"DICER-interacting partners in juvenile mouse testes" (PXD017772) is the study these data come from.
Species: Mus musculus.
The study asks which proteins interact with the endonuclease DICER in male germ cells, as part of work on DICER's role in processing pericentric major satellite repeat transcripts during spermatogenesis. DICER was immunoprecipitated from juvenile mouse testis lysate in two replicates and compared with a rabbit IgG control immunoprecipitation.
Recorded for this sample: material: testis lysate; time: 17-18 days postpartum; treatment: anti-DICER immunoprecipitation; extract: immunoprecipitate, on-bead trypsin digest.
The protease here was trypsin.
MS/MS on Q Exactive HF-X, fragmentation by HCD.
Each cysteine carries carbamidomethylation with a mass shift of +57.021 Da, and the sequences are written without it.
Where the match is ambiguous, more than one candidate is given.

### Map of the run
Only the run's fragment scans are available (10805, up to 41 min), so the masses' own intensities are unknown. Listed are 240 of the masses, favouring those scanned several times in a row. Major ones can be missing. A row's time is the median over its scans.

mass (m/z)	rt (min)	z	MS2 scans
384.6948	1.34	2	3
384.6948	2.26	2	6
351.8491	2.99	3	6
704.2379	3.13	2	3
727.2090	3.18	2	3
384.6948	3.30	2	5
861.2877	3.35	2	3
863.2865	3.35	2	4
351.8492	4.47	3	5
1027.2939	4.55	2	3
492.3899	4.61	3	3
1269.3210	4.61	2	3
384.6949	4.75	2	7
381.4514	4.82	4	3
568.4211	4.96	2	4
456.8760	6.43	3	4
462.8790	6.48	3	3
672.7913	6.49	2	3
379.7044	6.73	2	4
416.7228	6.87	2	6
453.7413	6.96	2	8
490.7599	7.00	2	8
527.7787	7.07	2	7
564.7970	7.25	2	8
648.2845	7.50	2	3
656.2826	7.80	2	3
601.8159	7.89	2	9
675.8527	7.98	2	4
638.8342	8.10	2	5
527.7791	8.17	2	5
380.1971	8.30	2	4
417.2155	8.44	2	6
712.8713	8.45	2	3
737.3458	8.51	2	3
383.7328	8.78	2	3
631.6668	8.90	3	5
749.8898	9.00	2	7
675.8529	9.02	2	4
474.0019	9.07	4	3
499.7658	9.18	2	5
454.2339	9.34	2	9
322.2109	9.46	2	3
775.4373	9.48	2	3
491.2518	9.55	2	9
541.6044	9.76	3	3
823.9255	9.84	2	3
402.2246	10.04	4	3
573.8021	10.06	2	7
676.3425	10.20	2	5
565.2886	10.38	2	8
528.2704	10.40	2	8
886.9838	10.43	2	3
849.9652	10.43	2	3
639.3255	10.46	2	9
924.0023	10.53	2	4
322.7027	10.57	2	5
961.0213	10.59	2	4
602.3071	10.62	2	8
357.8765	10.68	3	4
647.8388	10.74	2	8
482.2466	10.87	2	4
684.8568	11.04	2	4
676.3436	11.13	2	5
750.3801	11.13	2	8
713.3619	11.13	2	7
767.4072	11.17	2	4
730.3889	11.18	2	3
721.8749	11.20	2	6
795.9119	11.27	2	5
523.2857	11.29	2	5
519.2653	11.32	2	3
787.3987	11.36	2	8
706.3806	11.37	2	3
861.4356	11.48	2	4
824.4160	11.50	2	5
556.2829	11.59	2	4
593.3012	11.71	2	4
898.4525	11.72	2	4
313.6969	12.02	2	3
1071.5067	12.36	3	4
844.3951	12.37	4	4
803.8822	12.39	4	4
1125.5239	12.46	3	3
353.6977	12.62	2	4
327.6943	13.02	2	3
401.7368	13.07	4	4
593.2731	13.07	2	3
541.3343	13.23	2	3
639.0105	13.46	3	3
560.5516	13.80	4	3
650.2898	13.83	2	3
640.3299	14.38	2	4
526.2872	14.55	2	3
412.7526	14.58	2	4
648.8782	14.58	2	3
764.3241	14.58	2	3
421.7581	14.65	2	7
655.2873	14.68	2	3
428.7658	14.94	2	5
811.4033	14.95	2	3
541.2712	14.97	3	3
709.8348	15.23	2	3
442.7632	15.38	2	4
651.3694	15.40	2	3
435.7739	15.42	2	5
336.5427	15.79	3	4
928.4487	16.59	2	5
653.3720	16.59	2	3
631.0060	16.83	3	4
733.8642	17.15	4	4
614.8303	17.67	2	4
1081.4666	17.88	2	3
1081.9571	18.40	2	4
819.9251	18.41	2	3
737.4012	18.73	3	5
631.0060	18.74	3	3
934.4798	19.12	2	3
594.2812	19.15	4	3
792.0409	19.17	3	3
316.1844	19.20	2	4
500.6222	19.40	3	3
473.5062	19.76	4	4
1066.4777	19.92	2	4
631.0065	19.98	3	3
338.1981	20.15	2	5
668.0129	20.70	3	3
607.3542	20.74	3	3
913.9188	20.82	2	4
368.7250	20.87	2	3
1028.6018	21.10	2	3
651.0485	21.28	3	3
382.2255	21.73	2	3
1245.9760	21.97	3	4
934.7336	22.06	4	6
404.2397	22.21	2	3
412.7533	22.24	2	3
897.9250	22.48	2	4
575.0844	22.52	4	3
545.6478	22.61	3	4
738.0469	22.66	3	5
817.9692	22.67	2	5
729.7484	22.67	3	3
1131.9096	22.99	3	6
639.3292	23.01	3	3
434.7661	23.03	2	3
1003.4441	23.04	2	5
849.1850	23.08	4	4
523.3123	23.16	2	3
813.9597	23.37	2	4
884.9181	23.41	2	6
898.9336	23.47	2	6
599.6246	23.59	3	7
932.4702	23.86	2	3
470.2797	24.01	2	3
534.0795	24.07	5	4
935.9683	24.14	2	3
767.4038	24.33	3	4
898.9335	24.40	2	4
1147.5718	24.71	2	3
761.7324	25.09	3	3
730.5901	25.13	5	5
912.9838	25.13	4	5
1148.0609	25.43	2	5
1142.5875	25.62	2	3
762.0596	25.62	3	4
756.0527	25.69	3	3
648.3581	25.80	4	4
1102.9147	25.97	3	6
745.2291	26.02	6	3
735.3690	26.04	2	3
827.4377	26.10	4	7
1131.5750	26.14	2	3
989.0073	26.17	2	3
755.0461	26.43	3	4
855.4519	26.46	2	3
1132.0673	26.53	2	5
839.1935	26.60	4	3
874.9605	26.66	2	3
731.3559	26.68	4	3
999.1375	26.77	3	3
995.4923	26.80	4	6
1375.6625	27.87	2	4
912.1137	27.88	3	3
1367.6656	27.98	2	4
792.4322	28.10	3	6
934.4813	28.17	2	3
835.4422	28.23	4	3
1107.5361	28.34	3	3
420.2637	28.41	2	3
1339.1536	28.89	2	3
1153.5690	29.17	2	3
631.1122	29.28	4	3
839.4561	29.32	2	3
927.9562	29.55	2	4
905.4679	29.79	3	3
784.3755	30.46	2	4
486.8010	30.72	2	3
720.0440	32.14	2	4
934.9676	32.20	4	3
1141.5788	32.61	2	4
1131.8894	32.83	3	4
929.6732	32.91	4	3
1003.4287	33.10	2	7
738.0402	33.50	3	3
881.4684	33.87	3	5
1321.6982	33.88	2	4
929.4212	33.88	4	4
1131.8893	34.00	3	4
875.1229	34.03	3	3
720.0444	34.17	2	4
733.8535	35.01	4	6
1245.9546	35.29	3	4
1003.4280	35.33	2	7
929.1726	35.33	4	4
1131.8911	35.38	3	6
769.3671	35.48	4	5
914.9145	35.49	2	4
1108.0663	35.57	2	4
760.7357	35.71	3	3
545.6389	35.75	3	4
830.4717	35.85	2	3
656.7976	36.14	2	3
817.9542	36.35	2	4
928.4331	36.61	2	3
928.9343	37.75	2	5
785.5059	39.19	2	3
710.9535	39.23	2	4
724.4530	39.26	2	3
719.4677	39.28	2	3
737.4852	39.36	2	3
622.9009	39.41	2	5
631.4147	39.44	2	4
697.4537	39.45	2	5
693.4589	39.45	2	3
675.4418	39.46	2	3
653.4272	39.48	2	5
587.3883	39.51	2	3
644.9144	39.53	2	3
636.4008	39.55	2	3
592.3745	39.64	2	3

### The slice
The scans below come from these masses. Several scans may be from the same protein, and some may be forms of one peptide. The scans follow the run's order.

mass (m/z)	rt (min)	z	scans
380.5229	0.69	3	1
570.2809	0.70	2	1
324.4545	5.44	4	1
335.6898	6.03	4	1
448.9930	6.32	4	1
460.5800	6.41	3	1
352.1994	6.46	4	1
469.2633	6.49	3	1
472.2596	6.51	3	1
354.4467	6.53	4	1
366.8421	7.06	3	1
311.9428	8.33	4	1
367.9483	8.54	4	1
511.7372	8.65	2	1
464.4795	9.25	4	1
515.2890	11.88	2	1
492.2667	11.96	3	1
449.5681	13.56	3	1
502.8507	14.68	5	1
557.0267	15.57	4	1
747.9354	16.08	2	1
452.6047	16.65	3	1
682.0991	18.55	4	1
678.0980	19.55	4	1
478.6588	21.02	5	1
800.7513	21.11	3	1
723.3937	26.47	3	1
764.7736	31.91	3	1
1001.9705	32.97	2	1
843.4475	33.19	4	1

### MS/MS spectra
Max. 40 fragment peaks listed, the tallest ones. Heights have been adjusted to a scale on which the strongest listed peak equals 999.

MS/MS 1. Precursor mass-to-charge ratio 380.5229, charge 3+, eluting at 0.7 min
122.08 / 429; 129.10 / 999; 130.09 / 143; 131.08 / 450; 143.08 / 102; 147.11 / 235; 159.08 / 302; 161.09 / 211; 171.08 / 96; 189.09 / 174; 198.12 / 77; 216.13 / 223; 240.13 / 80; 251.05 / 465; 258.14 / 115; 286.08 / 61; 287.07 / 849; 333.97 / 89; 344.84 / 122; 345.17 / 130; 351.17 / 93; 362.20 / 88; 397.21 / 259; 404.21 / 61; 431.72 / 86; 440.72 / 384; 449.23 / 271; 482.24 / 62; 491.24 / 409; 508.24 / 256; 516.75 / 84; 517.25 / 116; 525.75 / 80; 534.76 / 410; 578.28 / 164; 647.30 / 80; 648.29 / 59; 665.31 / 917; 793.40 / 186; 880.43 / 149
Best candidate: ASTSKSESSQK
Confidence: very high
Also possible: none
Protein: Small ribosomal subunit protein eS6 (Rps6, P62754)
Peak annotations:
- 129.10: y1-H2O
- 665.31: y6
- 131.08: a2
- 534.76: y10++
- 491.24: y9++
- 440.72: y8++
- 159.08: b2
- 449.23: y4
- 397.21: y7++
- 147.11: y1
- 216.13: int SK
- 161.09: int ST-CO
- 793.40: y7
- 189.09: int ST
- 578.28: y5
- 880.43: y8
- 130.09: y1-NH3
- 258.14: y2-NH3
- 171.08: int ST-H2O
- 362.20: y3
- 431.72: y8-H2O++
- 525.75: y10-H2O++
- 647.30: y6-H2O
- 198.12: int SK-H2O
- 482.24: y9-H2O++
- 404.21: int STSK

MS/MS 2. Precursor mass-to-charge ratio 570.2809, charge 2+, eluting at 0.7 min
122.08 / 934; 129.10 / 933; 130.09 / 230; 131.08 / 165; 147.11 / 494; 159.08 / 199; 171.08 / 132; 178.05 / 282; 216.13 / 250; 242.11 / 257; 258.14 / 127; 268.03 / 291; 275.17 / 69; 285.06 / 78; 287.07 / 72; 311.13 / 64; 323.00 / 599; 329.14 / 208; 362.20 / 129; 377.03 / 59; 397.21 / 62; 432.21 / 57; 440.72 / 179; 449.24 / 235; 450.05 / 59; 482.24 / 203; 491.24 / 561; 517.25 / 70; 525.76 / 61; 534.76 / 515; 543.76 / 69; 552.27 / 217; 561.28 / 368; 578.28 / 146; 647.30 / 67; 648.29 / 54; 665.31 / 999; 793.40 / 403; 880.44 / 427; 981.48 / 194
Same neutral mass as scan 1, at another charge and at about the same time. The peaks in common include scan 1's y5, y6, y7, y7++, y8, y8++, y9++ and y10++.
Best candidate: ASTSKSESSQK
Confidence: very high
Also possible: none
Protein: Small ribosomal subunit protein eS6 (Rps6, P62754)
Peak annotations:
- 665.31: y6
- 129.10: y1-H2O
- 491.24: y9++
- 534.76: y10++
- 147.11: y1
- 880.44: y8
- 793.40: y7
- 561.28: parent-H2O++
- 242.11: b3-H2O
- 216.13: int SK
- 449.24: y4
- 130.09: y1-NH3
- 329.14: b4-H2O
- 482.24: y9-H2O++
- 159.08: b2
- 981.48: y9
- 440.72: y8++
- 131.08: a2
- 578.28: y5
- 362.20: y3
- 258.14: y2-NH3
- 275.17: y2
- 647.30: y6-H2O
- 397.21: y7++
- 525.76: y10-H2O++
- 432.21: y4-NH3
- 648.29: y6-NH3

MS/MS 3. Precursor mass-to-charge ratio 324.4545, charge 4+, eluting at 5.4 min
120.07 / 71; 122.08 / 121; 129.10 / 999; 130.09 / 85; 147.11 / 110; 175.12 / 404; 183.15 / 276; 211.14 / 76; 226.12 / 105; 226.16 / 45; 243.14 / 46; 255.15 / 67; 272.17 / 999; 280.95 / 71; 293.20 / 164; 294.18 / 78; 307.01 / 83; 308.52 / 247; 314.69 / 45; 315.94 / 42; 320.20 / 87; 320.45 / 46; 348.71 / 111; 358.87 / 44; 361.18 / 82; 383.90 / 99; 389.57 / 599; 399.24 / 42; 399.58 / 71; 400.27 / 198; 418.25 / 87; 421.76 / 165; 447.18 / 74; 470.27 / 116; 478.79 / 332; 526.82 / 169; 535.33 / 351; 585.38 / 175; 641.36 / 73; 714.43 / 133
Best candidate: KPLNKEGKKPR
Confidence: very high
Also possible: none
Protein: Small ribosomal subunit protein eS6 (Rps6, P62754)
Peak annotations:
- 272.17: y2
- 389.57: y10+++
- 175.12: y1
- 535.33: y9++
- 478.79: y8++
- 183.15: int PL-CO
- 400.27: y3
- 585.38: y5
- 526.82: y9-NH3++
- 421.76: y7++
- 293.20: y5++
- 714.43: y6
- 470.27: y8-NH3++
- 348.71: y6-H2O++
- 320.20: parent-NH3++++
- 211.14: int PL
- 255.15: y2-NH3
- 243.14: int NK
- 320.45: parent-NH3++++ isotope
- 226.16: b2

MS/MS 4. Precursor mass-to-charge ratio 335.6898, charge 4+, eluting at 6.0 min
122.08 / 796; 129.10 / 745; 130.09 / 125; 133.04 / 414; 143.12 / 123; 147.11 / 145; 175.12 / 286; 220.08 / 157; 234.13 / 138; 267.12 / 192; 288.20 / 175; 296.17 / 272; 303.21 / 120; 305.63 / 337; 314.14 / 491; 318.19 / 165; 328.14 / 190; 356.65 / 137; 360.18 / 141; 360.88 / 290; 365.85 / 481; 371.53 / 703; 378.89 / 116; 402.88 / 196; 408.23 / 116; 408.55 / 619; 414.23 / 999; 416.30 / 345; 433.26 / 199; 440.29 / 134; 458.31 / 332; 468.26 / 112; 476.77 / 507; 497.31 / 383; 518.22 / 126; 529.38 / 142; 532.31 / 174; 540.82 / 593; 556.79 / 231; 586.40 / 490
Best candidate: VCSNRHGLIRK
Confidence: very high
Also possible: none
Protein: Small ribosomal subunit protein uS14 (Rps29, P62274)
Peak annotations:
- 414.23: y10+++
- 129.10: y1-H2O
- 540.82: y9++
- 586.40: y5
- 133.04: imm(C(cam))
- 497.31: y8++
- 416.30: y3
- 360.88: y9+++
- 532.31: y9-NH3++
- 147.11: y1
- 529.38: y4
- 440.29: y7++
- 518.22: int CSNR
- 130.09: y1-NH3
- 303.21: y2

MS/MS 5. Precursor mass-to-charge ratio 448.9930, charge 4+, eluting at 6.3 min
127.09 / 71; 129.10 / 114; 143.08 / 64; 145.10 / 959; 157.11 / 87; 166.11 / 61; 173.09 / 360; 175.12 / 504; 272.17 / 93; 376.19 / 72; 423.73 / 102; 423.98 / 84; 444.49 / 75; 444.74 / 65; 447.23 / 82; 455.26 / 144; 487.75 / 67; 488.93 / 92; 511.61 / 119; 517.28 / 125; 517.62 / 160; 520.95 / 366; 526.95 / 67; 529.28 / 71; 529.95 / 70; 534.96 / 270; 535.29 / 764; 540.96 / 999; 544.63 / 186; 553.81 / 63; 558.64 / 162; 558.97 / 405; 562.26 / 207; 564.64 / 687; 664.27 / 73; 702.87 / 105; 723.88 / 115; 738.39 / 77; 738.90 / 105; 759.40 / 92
Best candidate: TAAADRTPARPQPERR
Confidence: high
Also possible: none
Protein: H1.10 linker histone (H1f10, A0A991ENW0)
Peak annotations:
- 540.96: y14+++
- 145.10: a2
- 564.64: y15+++
- 175.12: y1
- 173.09: b2
- 517.62: y13+++ isotope
- 455.26: y11+++
- 517.28: y13+++
- 423.73: y15++++
- 157.11: y1-H2O
- 423.98: y15++++ isotope
- 444.49: parent-H2O++++
- 444.74: parent-NH3++++
- 143.08: int AA
- 553.81: y9++
- 166.11: y2++

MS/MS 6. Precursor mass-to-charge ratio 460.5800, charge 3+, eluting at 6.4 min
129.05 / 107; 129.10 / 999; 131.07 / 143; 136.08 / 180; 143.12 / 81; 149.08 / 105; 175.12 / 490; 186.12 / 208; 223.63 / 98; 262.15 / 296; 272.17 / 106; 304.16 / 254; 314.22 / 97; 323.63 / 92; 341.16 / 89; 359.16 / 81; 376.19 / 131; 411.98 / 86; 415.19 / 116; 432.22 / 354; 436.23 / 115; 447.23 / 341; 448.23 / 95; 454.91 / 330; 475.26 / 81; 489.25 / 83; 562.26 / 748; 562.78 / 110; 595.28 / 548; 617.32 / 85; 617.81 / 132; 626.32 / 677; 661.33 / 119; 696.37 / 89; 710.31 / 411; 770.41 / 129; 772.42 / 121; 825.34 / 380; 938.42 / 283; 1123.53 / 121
Best candidate: no peptide assigned

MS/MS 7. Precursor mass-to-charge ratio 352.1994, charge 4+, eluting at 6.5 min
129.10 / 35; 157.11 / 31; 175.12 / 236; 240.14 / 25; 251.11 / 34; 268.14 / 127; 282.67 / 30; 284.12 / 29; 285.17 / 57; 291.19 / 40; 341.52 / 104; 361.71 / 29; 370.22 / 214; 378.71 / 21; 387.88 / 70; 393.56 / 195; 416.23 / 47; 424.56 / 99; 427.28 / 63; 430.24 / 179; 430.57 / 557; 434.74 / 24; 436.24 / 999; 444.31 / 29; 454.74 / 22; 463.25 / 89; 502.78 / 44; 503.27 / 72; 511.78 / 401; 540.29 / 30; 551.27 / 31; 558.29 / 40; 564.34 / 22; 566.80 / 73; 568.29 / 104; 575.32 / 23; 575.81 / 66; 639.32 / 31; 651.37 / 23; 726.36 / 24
Best candidate: VQRPGEASHLRR
Confidence: very high
Also possible: none
Protein: Myotubularin-related protein 5 (Sbf1, Q6ZPE2)
Peak annotations:
- 436.24: y11+++
- 511.78: y9++
- 175.12: y1
- 370.22: y6++
- 393.56: y10+++
- 341.52: y9+++
- 463.25: y8++
- 503.27: y9-NH3++
- 427.28: y3-NH3
- 285.17: int QR
- 502.78: y9-H2O++
- 291.19: y4++
- 157.11: y1-H2O
- 282.67: y4-NH3++
- 284.12: int PGE
- 361.71: y6-NH3++
- 444.31: y3
- 434.74: y7++
- 651.37: y5-NH3
- 564.34: y4-NH3
- 454.74: y8-NH3++

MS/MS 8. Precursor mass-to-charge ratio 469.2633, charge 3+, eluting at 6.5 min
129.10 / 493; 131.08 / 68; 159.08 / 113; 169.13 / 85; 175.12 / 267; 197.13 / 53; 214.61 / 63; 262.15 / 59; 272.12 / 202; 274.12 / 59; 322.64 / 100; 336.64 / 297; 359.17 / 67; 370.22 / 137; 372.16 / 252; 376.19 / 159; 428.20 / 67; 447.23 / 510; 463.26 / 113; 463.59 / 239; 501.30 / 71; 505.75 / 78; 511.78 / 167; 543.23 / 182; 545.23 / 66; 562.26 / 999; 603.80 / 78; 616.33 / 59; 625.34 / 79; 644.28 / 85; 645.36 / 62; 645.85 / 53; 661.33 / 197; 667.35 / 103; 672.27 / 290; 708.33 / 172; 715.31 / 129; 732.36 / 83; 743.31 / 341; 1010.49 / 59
Same neutral mass as scan 7, in a different charge state and at about the same time. The peaks in common include that scan's y1, y6++ and y9++.
Best candidate: VQRPGEASHLRR
Confidence: high
Also possible: none
Protein: Myotubularin-related protein 5 (Sbf1, Q6ZPE2)
Peak annotations:
- 175.12: y1
- 463.59: parent-NH3+++
- 511.78: y9++
- 370.22: y6++
- 463.26: parent-H2O+++
- 667.35: b6
- 616.33: b11++

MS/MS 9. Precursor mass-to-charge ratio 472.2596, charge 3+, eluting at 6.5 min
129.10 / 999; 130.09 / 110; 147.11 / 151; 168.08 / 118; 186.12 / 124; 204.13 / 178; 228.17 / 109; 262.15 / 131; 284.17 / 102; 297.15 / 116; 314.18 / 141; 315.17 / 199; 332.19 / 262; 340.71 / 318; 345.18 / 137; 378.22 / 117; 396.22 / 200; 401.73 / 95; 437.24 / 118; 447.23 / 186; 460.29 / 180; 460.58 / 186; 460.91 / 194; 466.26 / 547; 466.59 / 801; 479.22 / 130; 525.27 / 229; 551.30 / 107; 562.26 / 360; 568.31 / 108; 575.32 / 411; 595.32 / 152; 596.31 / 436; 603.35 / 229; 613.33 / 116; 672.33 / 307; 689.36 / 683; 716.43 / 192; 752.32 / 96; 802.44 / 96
Best candidate: QGKVEALNDKQGK
Confidence: very high
Also possible: none
Protein: NK-tumor recognition protein (Nktr, P30415)
Peak annotations:
- 129.10: y1-H2O
- 466.59: parent-NH3+++
- 689.36: y6
- 466.26: parent-H2O+++
- 596.31: b6-NH3
- 575.32: y5
- 672.33: y6-NH3
- 332.19: y3
- 525.27: b5-NH3
- 396.22: b4-NH3
- 315.17: y3-NH3
- 204.13: y2
- 595.32: b6-H2O
- 147.11: y1
- 314.18: b3
- 345.18: y6++
- 186.12: y2-H2O
- 437.24: y8++
- 168.08: b2-H2O
- 297.15: b3-NH3
- 613.33: b6
- 130.09: y1-NH3
- 228.17: int KV
- 551.30: y10++
- 802.44: y7
- 401.73: y7++

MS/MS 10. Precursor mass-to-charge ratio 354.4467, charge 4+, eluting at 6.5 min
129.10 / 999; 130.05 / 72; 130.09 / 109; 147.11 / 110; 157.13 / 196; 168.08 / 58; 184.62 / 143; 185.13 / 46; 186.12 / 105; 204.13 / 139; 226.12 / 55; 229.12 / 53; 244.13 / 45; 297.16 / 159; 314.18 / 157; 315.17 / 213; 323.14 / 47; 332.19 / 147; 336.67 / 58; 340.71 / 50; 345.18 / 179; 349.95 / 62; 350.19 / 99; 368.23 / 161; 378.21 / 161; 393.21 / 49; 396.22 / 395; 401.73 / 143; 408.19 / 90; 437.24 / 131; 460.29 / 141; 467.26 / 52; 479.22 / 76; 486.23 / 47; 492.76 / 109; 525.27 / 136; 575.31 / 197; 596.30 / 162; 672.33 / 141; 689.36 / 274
Same neutral mass as scan 9, in a different charge state and at about the same time. Recurring here: that scan's y1, y2, y3, y5, y6, y6++, y7++ and y8++.
Best candidate: QGKVEALNDKQGK
Confidence: very high
Also possible: none
Protein: NK-tumor recognition protein (Nktr, P30415)
Peak annotations:
- 129.10: y1-H2O
- 396.22: b4-NH3
- 689.36: y6
- 315.17: y3-NH3
- 575.31: y5
- 157.13: int AL-CO
- 345.18: y6++
- 596.30: b6-NH3
- 297.16: b3-NH3
- 314.18: b3
- 332.19: y3
- 401.73: y7++
- 460.29: y4
- 672.33: y6-NH3
- 204.13: y2
- 525.27: b5-NH3
- 437.24: y8++
- 147.11: y1
- 492.76: y9-H2O++
- 130.09: y1-NH3
- 186.12: y2-H2O
- 350.19: parent-NH3++++
- 349.95: parent-H2O++++
- 336.67: y6-NH3++
- 168.08: b2-H2O
- 229.12: int VE
- 393.21: y7-NH3++
- 486.23: int NDKQ
- 185.13: int AL
- 244.13: int DK

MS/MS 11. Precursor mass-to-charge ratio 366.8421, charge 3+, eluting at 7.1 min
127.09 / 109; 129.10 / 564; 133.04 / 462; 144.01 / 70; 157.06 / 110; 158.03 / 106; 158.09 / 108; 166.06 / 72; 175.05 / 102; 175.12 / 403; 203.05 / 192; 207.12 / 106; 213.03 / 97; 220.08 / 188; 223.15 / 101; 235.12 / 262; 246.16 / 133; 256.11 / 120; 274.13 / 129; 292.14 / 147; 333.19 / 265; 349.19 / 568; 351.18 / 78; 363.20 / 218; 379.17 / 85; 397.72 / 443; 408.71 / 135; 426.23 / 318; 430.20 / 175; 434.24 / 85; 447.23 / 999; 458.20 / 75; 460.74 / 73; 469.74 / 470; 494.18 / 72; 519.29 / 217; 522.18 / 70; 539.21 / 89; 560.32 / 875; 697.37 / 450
Best candidate: CSGPHINSAR
Confidence: very high
Also possible: none
Protein: Myotubularin-related protein 5 (Sbf1, Q6ZPE2)
Peak annotations:
- 447.23: y4
- 560.32: y5
- 349.19: y6++
- 469.74: y9++
- 133.04: a1
- 697.37: y6
- 397.72: y7++
- 175.12: y1
- 426.23: y8++
- 333.19: y3
- 235.12: int PH
- 220.08: a2
- 430.20: y4-NH3
- 292.14: int GPH
- 246.16: y2
- 158.09: y1-NH3
- 207.12: int PH-CO
- 539.21: b5
- 379.17: int SGPH
- 460.74: y9-H2O++

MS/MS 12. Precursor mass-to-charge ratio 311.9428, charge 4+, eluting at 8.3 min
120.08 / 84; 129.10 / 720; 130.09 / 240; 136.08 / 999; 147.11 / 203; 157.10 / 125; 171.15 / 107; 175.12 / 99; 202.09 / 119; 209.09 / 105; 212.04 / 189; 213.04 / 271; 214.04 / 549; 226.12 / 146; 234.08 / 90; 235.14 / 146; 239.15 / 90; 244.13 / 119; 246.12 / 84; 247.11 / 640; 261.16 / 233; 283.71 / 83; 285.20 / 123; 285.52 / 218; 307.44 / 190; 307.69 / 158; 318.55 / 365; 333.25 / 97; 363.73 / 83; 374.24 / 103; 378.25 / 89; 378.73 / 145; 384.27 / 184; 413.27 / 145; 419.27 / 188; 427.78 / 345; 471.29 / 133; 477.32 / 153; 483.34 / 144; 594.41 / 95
Best candidate: QYVVRKPLNK
Confidence: very high
Also possible: none
Protein: Small ribosomal subunit protein eS6 (Rps6, P62754)
Peak annotations:
- 136.08: imm(Y)
- 129.10: y1-H2O
- 318.55: y8+++
- 427.78: y7++
- 130.09: y1-NH3
- 261.16: y2
- 285.52: y7+++
- 147.11: y1
- 307.44: parent-H2O++++
- 419.27: y7-NH3++
- 384.27: int VRK
- 307.69: parent-NH3++++
- 477.32: y8++
- 378.73: b6-H2O++
- 483.34: int VVRK
- 471.29: y4
- 285.20: int RK
- 244.13: y2-NH3
- 374.24: y3
- 378.25: y6++

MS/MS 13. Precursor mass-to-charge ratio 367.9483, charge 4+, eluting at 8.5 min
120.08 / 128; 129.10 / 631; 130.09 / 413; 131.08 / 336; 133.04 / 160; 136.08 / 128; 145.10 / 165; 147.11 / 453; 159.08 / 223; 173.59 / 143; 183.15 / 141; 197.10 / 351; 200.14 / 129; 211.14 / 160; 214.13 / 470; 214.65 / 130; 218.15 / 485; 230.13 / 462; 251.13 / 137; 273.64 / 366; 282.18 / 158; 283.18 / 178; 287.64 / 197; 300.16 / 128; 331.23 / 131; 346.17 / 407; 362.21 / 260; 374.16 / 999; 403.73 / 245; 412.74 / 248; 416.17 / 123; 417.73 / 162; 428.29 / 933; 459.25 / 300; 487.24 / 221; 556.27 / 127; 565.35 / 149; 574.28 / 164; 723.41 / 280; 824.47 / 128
Best candidate: unidentified

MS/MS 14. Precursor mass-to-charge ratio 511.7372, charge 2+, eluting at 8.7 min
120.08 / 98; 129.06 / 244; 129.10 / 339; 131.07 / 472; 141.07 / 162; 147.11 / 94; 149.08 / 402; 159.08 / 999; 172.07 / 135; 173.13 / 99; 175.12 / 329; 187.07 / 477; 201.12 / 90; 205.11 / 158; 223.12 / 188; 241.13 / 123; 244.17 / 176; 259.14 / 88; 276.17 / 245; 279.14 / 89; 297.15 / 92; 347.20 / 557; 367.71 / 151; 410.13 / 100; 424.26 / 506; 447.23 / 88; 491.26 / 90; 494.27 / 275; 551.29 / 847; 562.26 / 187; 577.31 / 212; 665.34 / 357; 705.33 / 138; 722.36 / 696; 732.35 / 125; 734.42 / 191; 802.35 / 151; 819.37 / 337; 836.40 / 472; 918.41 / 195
Best candidate: DANGNGFATR
Confidence: very high
Also possible: none
Protein: a variant or close relative of Small ribosomal subunit protein eS4 (Rps4x, P62702)
Peak annotations:
- 159.08: a2
- 551.29: y5
- 722.36: y7
- 347.20: y3
- 187.07: b2
- 836.40: y8
- 665.34: y6
- 819.37: y8-NH3
- 175.12: y1
- 494.27: y4
- 276.17: y2
- 705.33: y7-NH3
- 172.07: int NG
- 120.08: imm(F)
- 259.14: y2-NH3

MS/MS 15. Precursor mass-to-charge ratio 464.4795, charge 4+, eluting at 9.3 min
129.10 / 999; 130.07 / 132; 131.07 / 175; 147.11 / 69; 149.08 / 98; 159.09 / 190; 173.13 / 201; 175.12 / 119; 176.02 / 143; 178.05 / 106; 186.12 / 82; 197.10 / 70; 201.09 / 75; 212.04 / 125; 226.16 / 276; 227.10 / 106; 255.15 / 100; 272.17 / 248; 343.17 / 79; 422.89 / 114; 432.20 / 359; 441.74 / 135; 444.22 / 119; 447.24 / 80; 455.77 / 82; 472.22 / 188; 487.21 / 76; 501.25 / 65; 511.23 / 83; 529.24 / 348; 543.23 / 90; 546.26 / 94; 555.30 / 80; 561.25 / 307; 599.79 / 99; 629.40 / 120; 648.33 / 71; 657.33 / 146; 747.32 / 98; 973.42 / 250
Best candidate: GREEGKPKPEWECPR
Confidence: very high
Also possible: none
Protein: NK-tumor recognition protein (Nktr, P30415)
Peak annotations:
- 432.20: y3
- 529.24: b5
- 561.25: y4
- 226.16: int KP
- 973.42: y7
- 272.17: y2
- 159.09: imm(W)
- 472.22: b4
- 657.33: b6
- 441.74: b8++
- 175.12: y1
- 444.22: a4
- 227.10: int PE
- 255.15: y2-NH3
- 599.79: y9++
- 747.32: y5
- 543.23: y4-H2O
- 511.23: b5-H2O
- 186.12: int GK
- 343.17: b3
- 487.21: y7++
- 197.10: b2-NH3
- 501.25: a5

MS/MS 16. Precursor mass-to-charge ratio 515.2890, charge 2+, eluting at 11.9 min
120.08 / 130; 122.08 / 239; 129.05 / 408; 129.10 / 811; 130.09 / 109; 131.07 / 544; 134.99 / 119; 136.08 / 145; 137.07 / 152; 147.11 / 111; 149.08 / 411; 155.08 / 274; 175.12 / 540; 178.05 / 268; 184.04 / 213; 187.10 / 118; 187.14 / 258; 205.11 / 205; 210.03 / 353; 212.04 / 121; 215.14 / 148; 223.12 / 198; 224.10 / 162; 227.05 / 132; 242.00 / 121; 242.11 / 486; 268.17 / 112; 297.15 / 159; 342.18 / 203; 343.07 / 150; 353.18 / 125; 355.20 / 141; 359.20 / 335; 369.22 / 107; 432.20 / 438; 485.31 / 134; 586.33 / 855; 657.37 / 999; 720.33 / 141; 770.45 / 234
Best candidate: SIKDVNEPK
Confidence: low
Also possible: none
Protein: Dynein axonemal heavy chain 12 (Dnah12, Q3V0Q1), if the peptide is right
Peak annotations:
- 657.37: b6
- 586.33: y5
- 129.10: y1-H2O
- 342.18: y6-H2O++
- 355.20: y3-H2O
- 147.11: y1
- 130.09: y1-NH3

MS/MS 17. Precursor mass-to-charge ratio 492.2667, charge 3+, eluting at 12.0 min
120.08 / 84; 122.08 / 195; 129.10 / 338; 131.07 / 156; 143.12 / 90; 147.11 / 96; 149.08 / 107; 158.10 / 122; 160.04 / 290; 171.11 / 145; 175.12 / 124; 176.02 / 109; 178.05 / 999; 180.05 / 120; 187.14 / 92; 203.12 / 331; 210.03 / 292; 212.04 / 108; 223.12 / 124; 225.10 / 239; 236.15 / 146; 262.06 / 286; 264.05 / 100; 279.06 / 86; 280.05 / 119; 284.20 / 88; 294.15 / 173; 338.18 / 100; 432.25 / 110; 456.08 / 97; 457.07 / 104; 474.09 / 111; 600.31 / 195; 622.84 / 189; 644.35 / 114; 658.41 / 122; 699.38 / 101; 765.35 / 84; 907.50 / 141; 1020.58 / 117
Best candidate: MVSHLAEEFKRK
Confidence: high
Also possible: none
Protein: Heat shock-related 70 kDa protein 2 (Hspa2, P17156)
Peak annotations:
- 129.10: y1-H2O
- 203.12: a2
- 622.84: y10++
- 907.50: y7
- 1020.58: y8
- 147.11: y1
- 120.08: imm(F)

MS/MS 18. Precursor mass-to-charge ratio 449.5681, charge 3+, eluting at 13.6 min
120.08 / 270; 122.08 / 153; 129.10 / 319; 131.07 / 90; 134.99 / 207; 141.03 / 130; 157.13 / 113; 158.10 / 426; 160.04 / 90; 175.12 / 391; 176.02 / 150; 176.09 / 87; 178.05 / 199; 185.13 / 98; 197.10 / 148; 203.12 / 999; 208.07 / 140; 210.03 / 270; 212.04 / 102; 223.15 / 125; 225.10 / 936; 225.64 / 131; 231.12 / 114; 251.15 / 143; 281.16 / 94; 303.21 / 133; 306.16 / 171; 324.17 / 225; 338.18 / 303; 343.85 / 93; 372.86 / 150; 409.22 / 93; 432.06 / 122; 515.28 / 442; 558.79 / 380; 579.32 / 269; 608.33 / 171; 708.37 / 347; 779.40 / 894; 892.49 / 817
Compared with scan 17, the neutral mass is about 128.10 Da lighter. Moved by the same mass, divided by the ion's charge: that scan's y7 to 779.40 (y6 here), y8 to 892.49 (y7 here), y10++ to 558.79 (y9++ here).
Best candidate: MVSHLAEEFKR
Confidence: very high
Also possible: none
Protein: Heat shock-related 70 kDa protein 2 (Hspa2, P17156)
Peak annotations:
- 203.12: a2
- 225.10: int SH
- 779.40: y6
- 892.49: y7
- 515.28: y8++
- 175.12: y1
- 558.79: y9++
- 708.37: y5
- 338.18: int SHL
- 120.08: imm(F)
- 579.32: y4
- 324.17: int VSH
- 608.33: y10++
- 306.16: int VSH-H2O
- 372.86: y9+++
- 197.10: int SH-CO
- 251.15: int HL
- 303.21: y2
- 225.64: y3++
- 223.15: int HL-CO
- 231.12: b2
- 157.13: int LA-CO
- 185.13: int LA
- 281.16: y4-H2O++
- 409.22: int SHLA
- 343.85: y8+++

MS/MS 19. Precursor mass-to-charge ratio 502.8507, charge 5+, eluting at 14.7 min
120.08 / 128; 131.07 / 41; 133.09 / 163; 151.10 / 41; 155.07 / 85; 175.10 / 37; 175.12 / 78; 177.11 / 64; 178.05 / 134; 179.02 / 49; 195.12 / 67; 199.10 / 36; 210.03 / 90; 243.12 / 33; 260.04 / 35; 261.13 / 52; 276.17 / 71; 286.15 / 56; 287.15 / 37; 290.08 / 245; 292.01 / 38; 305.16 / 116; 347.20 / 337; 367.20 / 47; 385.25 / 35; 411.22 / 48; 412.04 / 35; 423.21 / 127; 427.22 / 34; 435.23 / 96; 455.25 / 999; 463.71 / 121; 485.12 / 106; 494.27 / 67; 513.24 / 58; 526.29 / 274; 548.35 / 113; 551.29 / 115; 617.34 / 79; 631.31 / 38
Compared with scan 14, the neutral mass is about 1487.76 Da heavier. Recurring here: that scan's y1, y2, y3, y4 and y5.
Best candidate: ERHPGSFDVVHVKDANGNGFATR
Confidence: high
Also possible: none
Protein: a variant or close relative of Small ribosomal subunit protein eS4 (Rps4x, P62702)
Peak annotations:
- 347.20: y3
- 120.08: imm(F)
- 423.21: b3
- 463.71: b8++
- 551.29: y5
- 175.12: y1
- 276.17: y2
- 494.27: y4
- 513.24: b9++
- 286.15: b2
- 631.31: b11++

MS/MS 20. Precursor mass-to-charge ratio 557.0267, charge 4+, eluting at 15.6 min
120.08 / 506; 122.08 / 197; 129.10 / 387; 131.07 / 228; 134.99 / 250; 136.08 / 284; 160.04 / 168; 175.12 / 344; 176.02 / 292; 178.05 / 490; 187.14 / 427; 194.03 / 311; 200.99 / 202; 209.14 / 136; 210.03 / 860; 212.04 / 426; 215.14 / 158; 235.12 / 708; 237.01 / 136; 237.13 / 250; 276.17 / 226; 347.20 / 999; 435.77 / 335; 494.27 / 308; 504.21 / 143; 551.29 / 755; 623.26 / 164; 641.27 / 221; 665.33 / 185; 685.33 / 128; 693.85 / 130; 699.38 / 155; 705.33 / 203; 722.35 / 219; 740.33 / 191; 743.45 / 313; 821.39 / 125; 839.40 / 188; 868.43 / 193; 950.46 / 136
Against scan 19, the neutral mass is about 285.14 Da lighter. Shared peaks include that scan's y1, y2, y3, y4 and y5.
Best candidate: HPGSFDVVHVKDANGNGFATR
Confidence: very high
Also possible: none
Protein: a variant or close relative of Small ribosomal subunit protein eS4 (Rps4x, P62702)
Peak annotations:
- 347.20: y3
- 551.29: y5
- 235.12: b2
- 120.08: imm(F)
- 175.12: y1
- 494.27: y4
- 237.13: int VH
- 276.17: y2
- 641.27: b6
- 722.35: y7
- 705.33: y7-NH3
- 740.33: b7
- 839.40: b8
- 665.33: y6
- 623.26: b6-H2O
- 504.21: int PGSFD
- 209.14: int VH-CO
- 693.85: y13++
- 685.33: y13-NH3++
- 821.39: b8-H2O

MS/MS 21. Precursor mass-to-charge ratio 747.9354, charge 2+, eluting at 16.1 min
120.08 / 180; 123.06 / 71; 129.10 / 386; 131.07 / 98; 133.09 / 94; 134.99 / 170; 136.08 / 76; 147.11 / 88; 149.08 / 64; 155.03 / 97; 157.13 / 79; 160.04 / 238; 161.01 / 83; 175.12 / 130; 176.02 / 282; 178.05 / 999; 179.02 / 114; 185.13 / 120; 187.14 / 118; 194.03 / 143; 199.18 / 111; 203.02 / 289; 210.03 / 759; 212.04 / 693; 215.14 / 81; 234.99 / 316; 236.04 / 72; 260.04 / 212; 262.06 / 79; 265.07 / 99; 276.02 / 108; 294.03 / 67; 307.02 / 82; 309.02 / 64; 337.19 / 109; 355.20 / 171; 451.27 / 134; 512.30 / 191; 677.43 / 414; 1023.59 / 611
Best candidate: ALSTVPEVKPQGLR
Confidence: low
Also possible: none
Protein: NK-tumor recognition protein (Nktr, P30415), if the peptide is right
Peak annotations:
- 1023.59: y9
- 512.30: y9++
- 355.20: b4-H2O
- 175.12: y1
- 185.13: b2
- 157.13: a2

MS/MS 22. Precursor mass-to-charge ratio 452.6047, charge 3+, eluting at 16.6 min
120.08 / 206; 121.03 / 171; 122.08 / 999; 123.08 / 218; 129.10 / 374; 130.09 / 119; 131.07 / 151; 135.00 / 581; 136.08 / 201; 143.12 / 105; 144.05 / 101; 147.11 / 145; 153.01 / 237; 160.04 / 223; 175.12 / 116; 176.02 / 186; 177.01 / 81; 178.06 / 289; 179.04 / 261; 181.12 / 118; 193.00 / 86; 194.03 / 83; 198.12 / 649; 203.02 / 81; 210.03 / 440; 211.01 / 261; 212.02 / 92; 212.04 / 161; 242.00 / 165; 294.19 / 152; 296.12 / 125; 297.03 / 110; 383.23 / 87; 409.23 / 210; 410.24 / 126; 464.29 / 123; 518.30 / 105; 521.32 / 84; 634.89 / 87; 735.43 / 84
Best candidate: SGGLHGKGVVGLFK
Confidence: high
Also possible: none
Protein: Myotubularin-related protein 5 (Sbf1, Q6ZPE2)
Peak annotations:
- 129.10: y1-H2O
- 120.08: imm(F)
- 294.19: y2
- 147.11: y1
- 464.29: y4
- 130.09: y1-NH3
- 634.89: y13++
- 521.32: y10++

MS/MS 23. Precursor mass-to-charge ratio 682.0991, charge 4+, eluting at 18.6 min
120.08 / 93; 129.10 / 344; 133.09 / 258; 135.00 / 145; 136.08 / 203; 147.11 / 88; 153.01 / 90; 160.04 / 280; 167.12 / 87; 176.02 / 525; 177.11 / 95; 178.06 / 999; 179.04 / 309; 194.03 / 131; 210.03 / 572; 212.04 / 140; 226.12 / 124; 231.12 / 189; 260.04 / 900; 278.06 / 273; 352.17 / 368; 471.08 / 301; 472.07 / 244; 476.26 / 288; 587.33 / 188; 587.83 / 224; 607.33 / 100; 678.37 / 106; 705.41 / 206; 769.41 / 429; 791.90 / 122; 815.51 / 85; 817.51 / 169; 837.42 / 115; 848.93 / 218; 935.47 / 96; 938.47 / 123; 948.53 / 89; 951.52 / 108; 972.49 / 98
Best candidate: HVQELAEQLYKNENPYPAVAM[Oxidation]HK
Confidence: high
Also possible: none
Protein: Myotubularin-related protein 5 (Sbf1, Q6ZPE2)
Peak annotations:
- 769.41: y7
- 129.10: y1-H2O
- 848.93: b14++
- 705.41: y7-CH4SO
- 136.08: imm(Y)
- 791.90: b13++
- 678.37: b6
- 607.33: b5
- 935.47: b8
- 147.11: y1

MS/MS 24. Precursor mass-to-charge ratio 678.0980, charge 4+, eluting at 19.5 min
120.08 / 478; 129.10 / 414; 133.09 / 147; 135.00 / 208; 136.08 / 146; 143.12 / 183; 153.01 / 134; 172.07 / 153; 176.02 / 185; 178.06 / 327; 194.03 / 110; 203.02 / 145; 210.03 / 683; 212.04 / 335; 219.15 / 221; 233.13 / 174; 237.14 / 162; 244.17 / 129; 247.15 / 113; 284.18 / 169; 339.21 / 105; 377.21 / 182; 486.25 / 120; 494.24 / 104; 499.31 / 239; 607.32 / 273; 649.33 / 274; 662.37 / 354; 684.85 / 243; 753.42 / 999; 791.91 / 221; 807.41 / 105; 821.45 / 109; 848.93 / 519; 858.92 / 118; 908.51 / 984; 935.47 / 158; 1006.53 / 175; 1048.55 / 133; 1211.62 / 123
Compared with scan 23, the neutral mass is about 16.00 Da lighter. Recurring here: that scan's b8, b13++ and b14++. Shifted by that mass: scan 23's y7 to 753.42.
Best candidate: HVQELAEQLYKNENPYPAVAMHK
Confidence: high
Also possible: none
Protein: Myotubularin-related protein 5 (Sbf1, Q6ZPE2)
Peak annotations:
- 753.42: y7
- 848.93: b14++
- 129.10: y1-H2O
- 791.91: b13++
- 377.21: y7++
- 284.18: y2
- 237.14: b2
- 935.47: b8
- 136.08: imm(Y)
- 1048.55: b9
- 1211.62: b10
- 486.25: y4
- 339.21: int PAVA
- 807.41: b7
- 494.24: b4

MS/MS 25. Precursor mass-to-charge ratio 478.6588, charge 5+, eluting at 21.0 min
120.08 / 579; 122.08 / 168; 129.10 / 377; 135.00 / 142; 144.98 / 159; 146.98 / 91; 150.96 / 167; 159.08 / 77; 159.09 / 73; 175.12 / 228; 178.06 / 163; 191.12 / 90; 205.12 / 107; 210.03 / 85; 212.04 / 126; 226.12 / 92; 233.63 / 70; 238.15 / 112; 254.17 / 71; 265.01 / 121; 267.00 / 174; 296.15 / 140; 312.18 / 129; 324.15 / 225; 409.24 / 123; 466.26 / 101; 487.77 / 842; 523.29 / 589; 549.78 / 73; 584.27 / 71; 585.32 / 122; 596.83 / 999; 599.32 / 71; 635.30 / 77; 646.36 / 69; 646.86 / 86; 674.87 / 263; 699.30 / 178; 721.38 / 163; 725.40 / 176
Best candidate: HWM[Oxidation]LDKLTGVFAPRPSAGPHR
Confidence: high
Also possible: none
Protein: a variant or close relative of Small ribosomal subunit protein eS4 (Rps4x, P62702)
Peak annotations:
- 596.83: y11++
- 487.77: y9++
- 523.29: y10++
- 120.08: imm(F)
- 674.87: y13++
- 175.12: y1
- 324.15: b2
- 699.30: b5
- 725.40: y14++
- 721.38: y7
- 296.15: a2
- 312.18: y2
- 409.24: y3
- 205.12: y3++
- 466.26: y4
- 226.12: int AGP
- 646.86: y12++ isotope
- 159.08: int TG
- 635.30: b5-CH4SO
- 549.78: b9++
- 159.09: imm(W)
- 599.32: b10++
- 584.27: b4
- 254.17: int PR
- 233.63: y4++
- 646.36: y12++

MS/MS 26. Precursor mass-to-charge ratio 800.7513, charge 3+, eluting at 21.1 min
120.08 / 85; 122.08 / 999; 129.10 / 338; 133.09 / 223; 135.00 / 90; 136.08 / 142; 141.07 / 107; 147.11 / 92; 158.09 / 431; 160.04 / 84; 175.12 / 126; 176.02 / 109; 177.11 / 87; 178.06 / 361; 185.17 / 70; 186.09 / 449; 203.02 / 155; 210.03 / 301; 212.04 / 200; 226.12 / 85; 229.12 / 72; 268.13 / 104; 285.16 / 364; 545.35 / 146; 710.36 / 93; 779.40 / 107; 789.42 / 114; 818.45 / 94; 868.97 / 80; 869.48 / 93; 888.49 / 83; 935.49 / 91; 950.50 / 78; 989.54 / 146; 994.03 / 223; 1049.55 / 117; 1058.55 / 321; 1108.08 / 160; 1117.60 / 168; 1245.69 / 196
Best candidate: NAVESYTYNIKQTVEDEKLR
Confidence: high
Also possible: none
Protein: Heat shock-related 70 kDa protein 2 (Hspa2, P17156)
Peak annotations:
- 186.09: b2
- 158.09: a2
- 285.16: b3
- 1058.55: y17++
- 994.03: y16++
- 1245.69: y10
- 1117.60: y9
- 1108.08: y18++
- 989.54: y8
- 545.35: y4
- 136.08: imm(Y)
- 175.12: y1
- 1049.55: y17-H2O++
- 789.42: y6
- 268.13: b3-NH3
- 818.45: y13++
- 888.49: y7
- 868.97: y14++
- 950.50: y15++
- 229.12: int VE

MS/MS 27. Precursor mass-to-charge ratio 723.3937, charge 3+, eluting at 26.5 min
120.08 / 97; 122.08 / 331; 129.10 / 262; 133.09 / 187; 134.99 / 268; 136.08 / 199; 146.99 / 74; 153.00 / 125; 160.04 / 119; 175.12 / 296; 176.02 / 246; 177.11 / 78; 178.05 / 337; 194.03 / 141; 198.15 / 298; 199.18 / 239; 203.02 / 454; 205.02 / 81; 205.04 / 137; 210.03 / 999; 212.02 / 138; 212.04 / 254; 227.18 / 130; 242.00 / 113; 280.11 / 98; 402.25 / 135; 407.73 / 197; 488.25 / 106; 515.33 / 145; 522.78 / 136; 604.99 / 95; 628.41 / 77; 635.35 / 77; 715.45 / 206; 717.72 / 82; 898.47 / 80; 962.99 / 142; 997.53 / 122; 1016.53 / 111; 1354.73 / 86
Best candidate: LLEELQRLETELGRPSER
Confidence: high
Also possible: none
Protein: Myotubularin-related protein 5 (Sbf1, Q6ZPE2)
Peak annotations:
- 175.12: y1
- 199.18: a2
- 407.73: y7++
- 962.99: y16-NH3++
- 522.78: y9++
- 227.18: b2
- 997.53: b17++
- 488.25: y4
- 604.99: y15+++
- 1354.73: b11
- 717.72: parent-NH3+++
- 898.47: y15-NH3++

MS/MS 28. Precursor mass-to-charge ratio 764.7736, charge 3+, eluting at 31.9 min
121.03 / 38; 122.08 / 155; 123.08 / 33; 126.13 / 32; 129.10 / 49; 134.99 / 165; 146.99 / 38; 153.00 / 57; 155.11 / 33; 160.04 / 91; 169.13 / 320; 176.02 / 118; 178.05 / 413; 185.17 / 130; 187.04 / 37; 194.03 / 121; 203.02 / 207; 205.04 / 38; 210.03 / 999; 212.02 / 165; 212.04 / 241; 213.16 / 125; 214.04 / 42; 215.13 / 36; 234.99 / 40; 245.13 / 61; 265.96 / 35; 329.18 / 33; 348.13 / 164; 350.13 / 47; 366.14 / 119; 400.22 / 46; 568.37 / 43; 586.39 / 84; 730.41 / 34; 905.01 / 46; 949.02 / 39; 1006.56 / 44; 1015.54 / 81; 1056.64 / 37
Best candidate: VLLASPDLQEAVEEVLPTLKK
Confidence: low
Also possible: none
Protein: Long-chain fatty acid transport protein 2 (Slc27a2, O35488), if the peptide is right
Peak annotations:
- 185.17: a2
- 213.16: b2
- 586.39: y5
- 129.10: y1-H2O
- 905.01: y16++
- 568.37: y5-H2O
- 1056.64: y9

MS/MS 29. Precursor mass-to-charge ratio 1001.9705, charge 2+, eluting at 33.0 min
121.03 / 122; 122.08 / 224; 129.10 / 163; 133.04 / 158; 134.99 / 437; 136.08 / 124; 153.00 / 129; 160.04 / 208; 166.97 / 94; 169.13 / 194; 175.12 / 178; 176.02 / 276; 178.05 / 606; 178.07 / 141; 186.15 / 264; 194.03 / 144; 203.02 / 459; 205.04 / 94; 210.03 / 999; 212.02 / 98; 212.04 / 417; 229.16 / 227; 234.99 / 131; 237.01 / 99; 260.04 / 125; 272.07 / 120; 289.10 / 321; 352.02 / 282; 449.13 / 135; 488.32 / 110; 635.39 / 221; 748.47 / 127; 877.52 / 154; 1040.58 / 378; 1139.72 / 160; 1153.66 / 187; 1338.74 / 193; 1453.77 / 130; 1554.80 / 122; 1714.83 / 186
Best candidate: CQCTDGQIYEIFSLIR
Confidence: very high
Also possible: none
Protein: Dihydropyrimidinase-related protein 4 (Dpysl4, O35098)
Peak annotations:
- 1040.58: y8
- 289.10: b2
- 635.39: y5
- 1338.74: y11
- 1153.66: y9
- 1714.83: y14
- 175.12: y1
- 133.04: a1
- 877.52: y7
- 449.13: b3
- 1453.77: y12
- 748.47: y6
- 136.08: imm(Y)
- 1554.80: y13
- 272.07: b2-NH3
- 488.32: y4

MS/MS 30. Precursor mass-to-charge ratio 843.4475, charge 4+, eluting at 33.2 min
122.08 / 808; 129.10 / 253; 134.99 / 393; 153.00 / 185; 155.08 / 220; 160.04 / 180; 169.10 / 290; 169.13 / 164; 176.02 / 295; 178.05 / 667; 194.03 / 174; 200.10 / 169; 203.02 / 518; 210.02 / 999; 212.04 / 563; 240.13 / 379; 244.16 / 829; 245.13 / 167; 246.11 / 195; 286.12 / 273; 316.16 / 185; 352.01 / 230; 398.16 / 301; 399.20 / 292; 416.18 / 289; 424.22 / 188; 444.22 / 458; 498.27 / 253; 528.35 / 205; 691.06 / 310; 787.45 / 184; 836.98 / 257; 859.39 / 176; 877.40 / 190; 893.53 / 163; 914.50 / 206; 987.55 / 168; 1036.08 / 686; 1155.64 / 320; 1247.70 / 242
Best candidate: SGTSTPFAQPSPAAPGMLVVTNFLEKVDGKVPK
Confidence: high
Also possible: none
Protein: ATPase family gene 2 protein homolog A (Afg2a, Q3UMC0)
Peak annotations:
- 244.16: y2
- 1036.08: y19++
- 444.22: int PFAQ
- 240.13: int PAA
- 1155.64: y22++
- 691.06: y19+++
- 399.20: int PGML
- 416.18: b5-H2O
- 286.12: int PGM
- 836.98: y15++
- 129.10: y1-H2O
- 498.27: int PGMLV
- 1247.70: y24++
- 528.35: y5
- 246.11: b3
- 877.40: b9
- 424.22: int PSPAA
- 316.16: int PFA
- 787.45: y14++
- 859.39: b9-H2O
- 987.55: y18++
- 893.53: y16++

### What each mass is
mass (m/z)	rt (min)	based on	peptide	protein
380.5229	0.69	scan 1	ASTSKSESSQK	Rps6
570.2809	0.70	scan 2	ASTSKSESSQK	Rps6
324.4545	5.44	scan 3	KPLNKEGKKPR	Rps6
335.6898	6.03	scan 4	VCSNRHGLIRK	Rps29
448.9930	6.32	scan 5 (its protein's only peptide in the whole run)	TAAADRTPARPQPERR	H1f10 (rests on one peptide)
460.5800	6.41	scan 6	unknown	-
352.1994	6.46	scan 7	VQRPGEASHLRR	Sbf1
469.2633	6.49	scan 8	VQRPGEASHLRR	Sbf1
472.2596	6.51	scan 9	QGKVEALNDKQGK	Nktr
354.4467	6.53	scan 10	QGKVEALNDKQGK	Nktr
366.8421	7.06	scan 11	CSGPHINSAR	Sbf1
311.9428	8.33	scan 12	QYVVRKPLNK	Rps6
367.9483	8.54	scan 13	unknown	-
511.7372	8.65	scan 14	DANGNGFATR	a variant or close relative of Rps4x
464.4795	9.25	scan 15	GREEGKPKPEWECPR	Nktr
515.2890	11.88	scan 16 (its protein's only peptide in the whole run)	SIKDVNEPK (only a guess)	Dnah12, if the peptide is right (rests on one peptide)
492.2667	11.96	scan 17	MVSHLAEEFKRK	Hspa2
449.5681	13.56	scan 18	MVSHLAEEFKR	Hspa2
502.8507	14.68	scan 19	ERHPGSFDVVHVKDANGNGFATR	a variant or close relative of Rps4x
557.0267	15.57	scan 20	HPGSFDVVHVKDANGNGFATR	a variant or close relative of Rps4x
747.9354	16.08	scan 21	ALSTVPEVKPQGLR (uncertain)	Nktr, if the peptide is right
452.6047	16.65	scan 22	SGGLHGKGVVGLFK	Sbf1
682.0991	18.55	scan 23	HVQELAEQLYKNENPYPAVAM[Oxidation]HK	Sbf1
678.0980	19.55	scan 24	HVQELAEQLYKNENPYPAVAMHK	Sbf1
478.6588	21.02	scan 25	HWM[Oxidation]LDKLTGVFAPRPSAGPHR	a variant or close relative of Rps4x
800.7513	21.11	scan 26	NAVESYTYNIKQTVEDEKLR	Hspa2
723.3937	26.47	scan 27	LLEELQRLETELGRPSER	Sbf1
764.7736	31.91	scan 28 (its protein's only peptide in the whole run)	VLLASPDLQEAVEEVLPTLKK (uncertain)	Slc27a2, if the peptide is right (rests on one peptide)
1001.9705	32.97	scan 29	CQCTDGQIYEIFSLIR	Dpysl4
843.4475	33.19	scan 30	SGTSTPFAQPSPAAPGMLVVTNFLEKVDGKVPK	Afg2a

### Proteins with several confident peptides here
- Scans 1, 2, 3 and 12: 3 peptides of Small ribosomal subunit protein eS6 (Rps6, P62754). These scans cover residues 155-170 and 239-249 of its 249 residues.
- Scans 7, 8, 11, 22, 23, 24 and 27: 5 peptides of Myotubularin-related protein 5 (Sbf1, Q6ZPE2). These scans cover residues 466-500, 552-561, 1209-1222 and 1653-1670 of its 1867 residues.
- Scans 9, 10 and 15: 2 peptides of NK-tumor recognition protein (Nktr, P30415). These scans cover residues 825-852 of its 1453 residues. Scan 21 may belong here too.
- Scans 14, 19, 20 and 25: 4 peptides of Small ribosomal subunit protein eS4 (Rps4x, P62702) or of its close relatives.
- Scans 17, 18 and 26: 3 peptides of Heat shock-related 70 kDa protein 2 (Hspa2, P17156). These scans cover residues 240-251 and 543-562 of its 633 residues.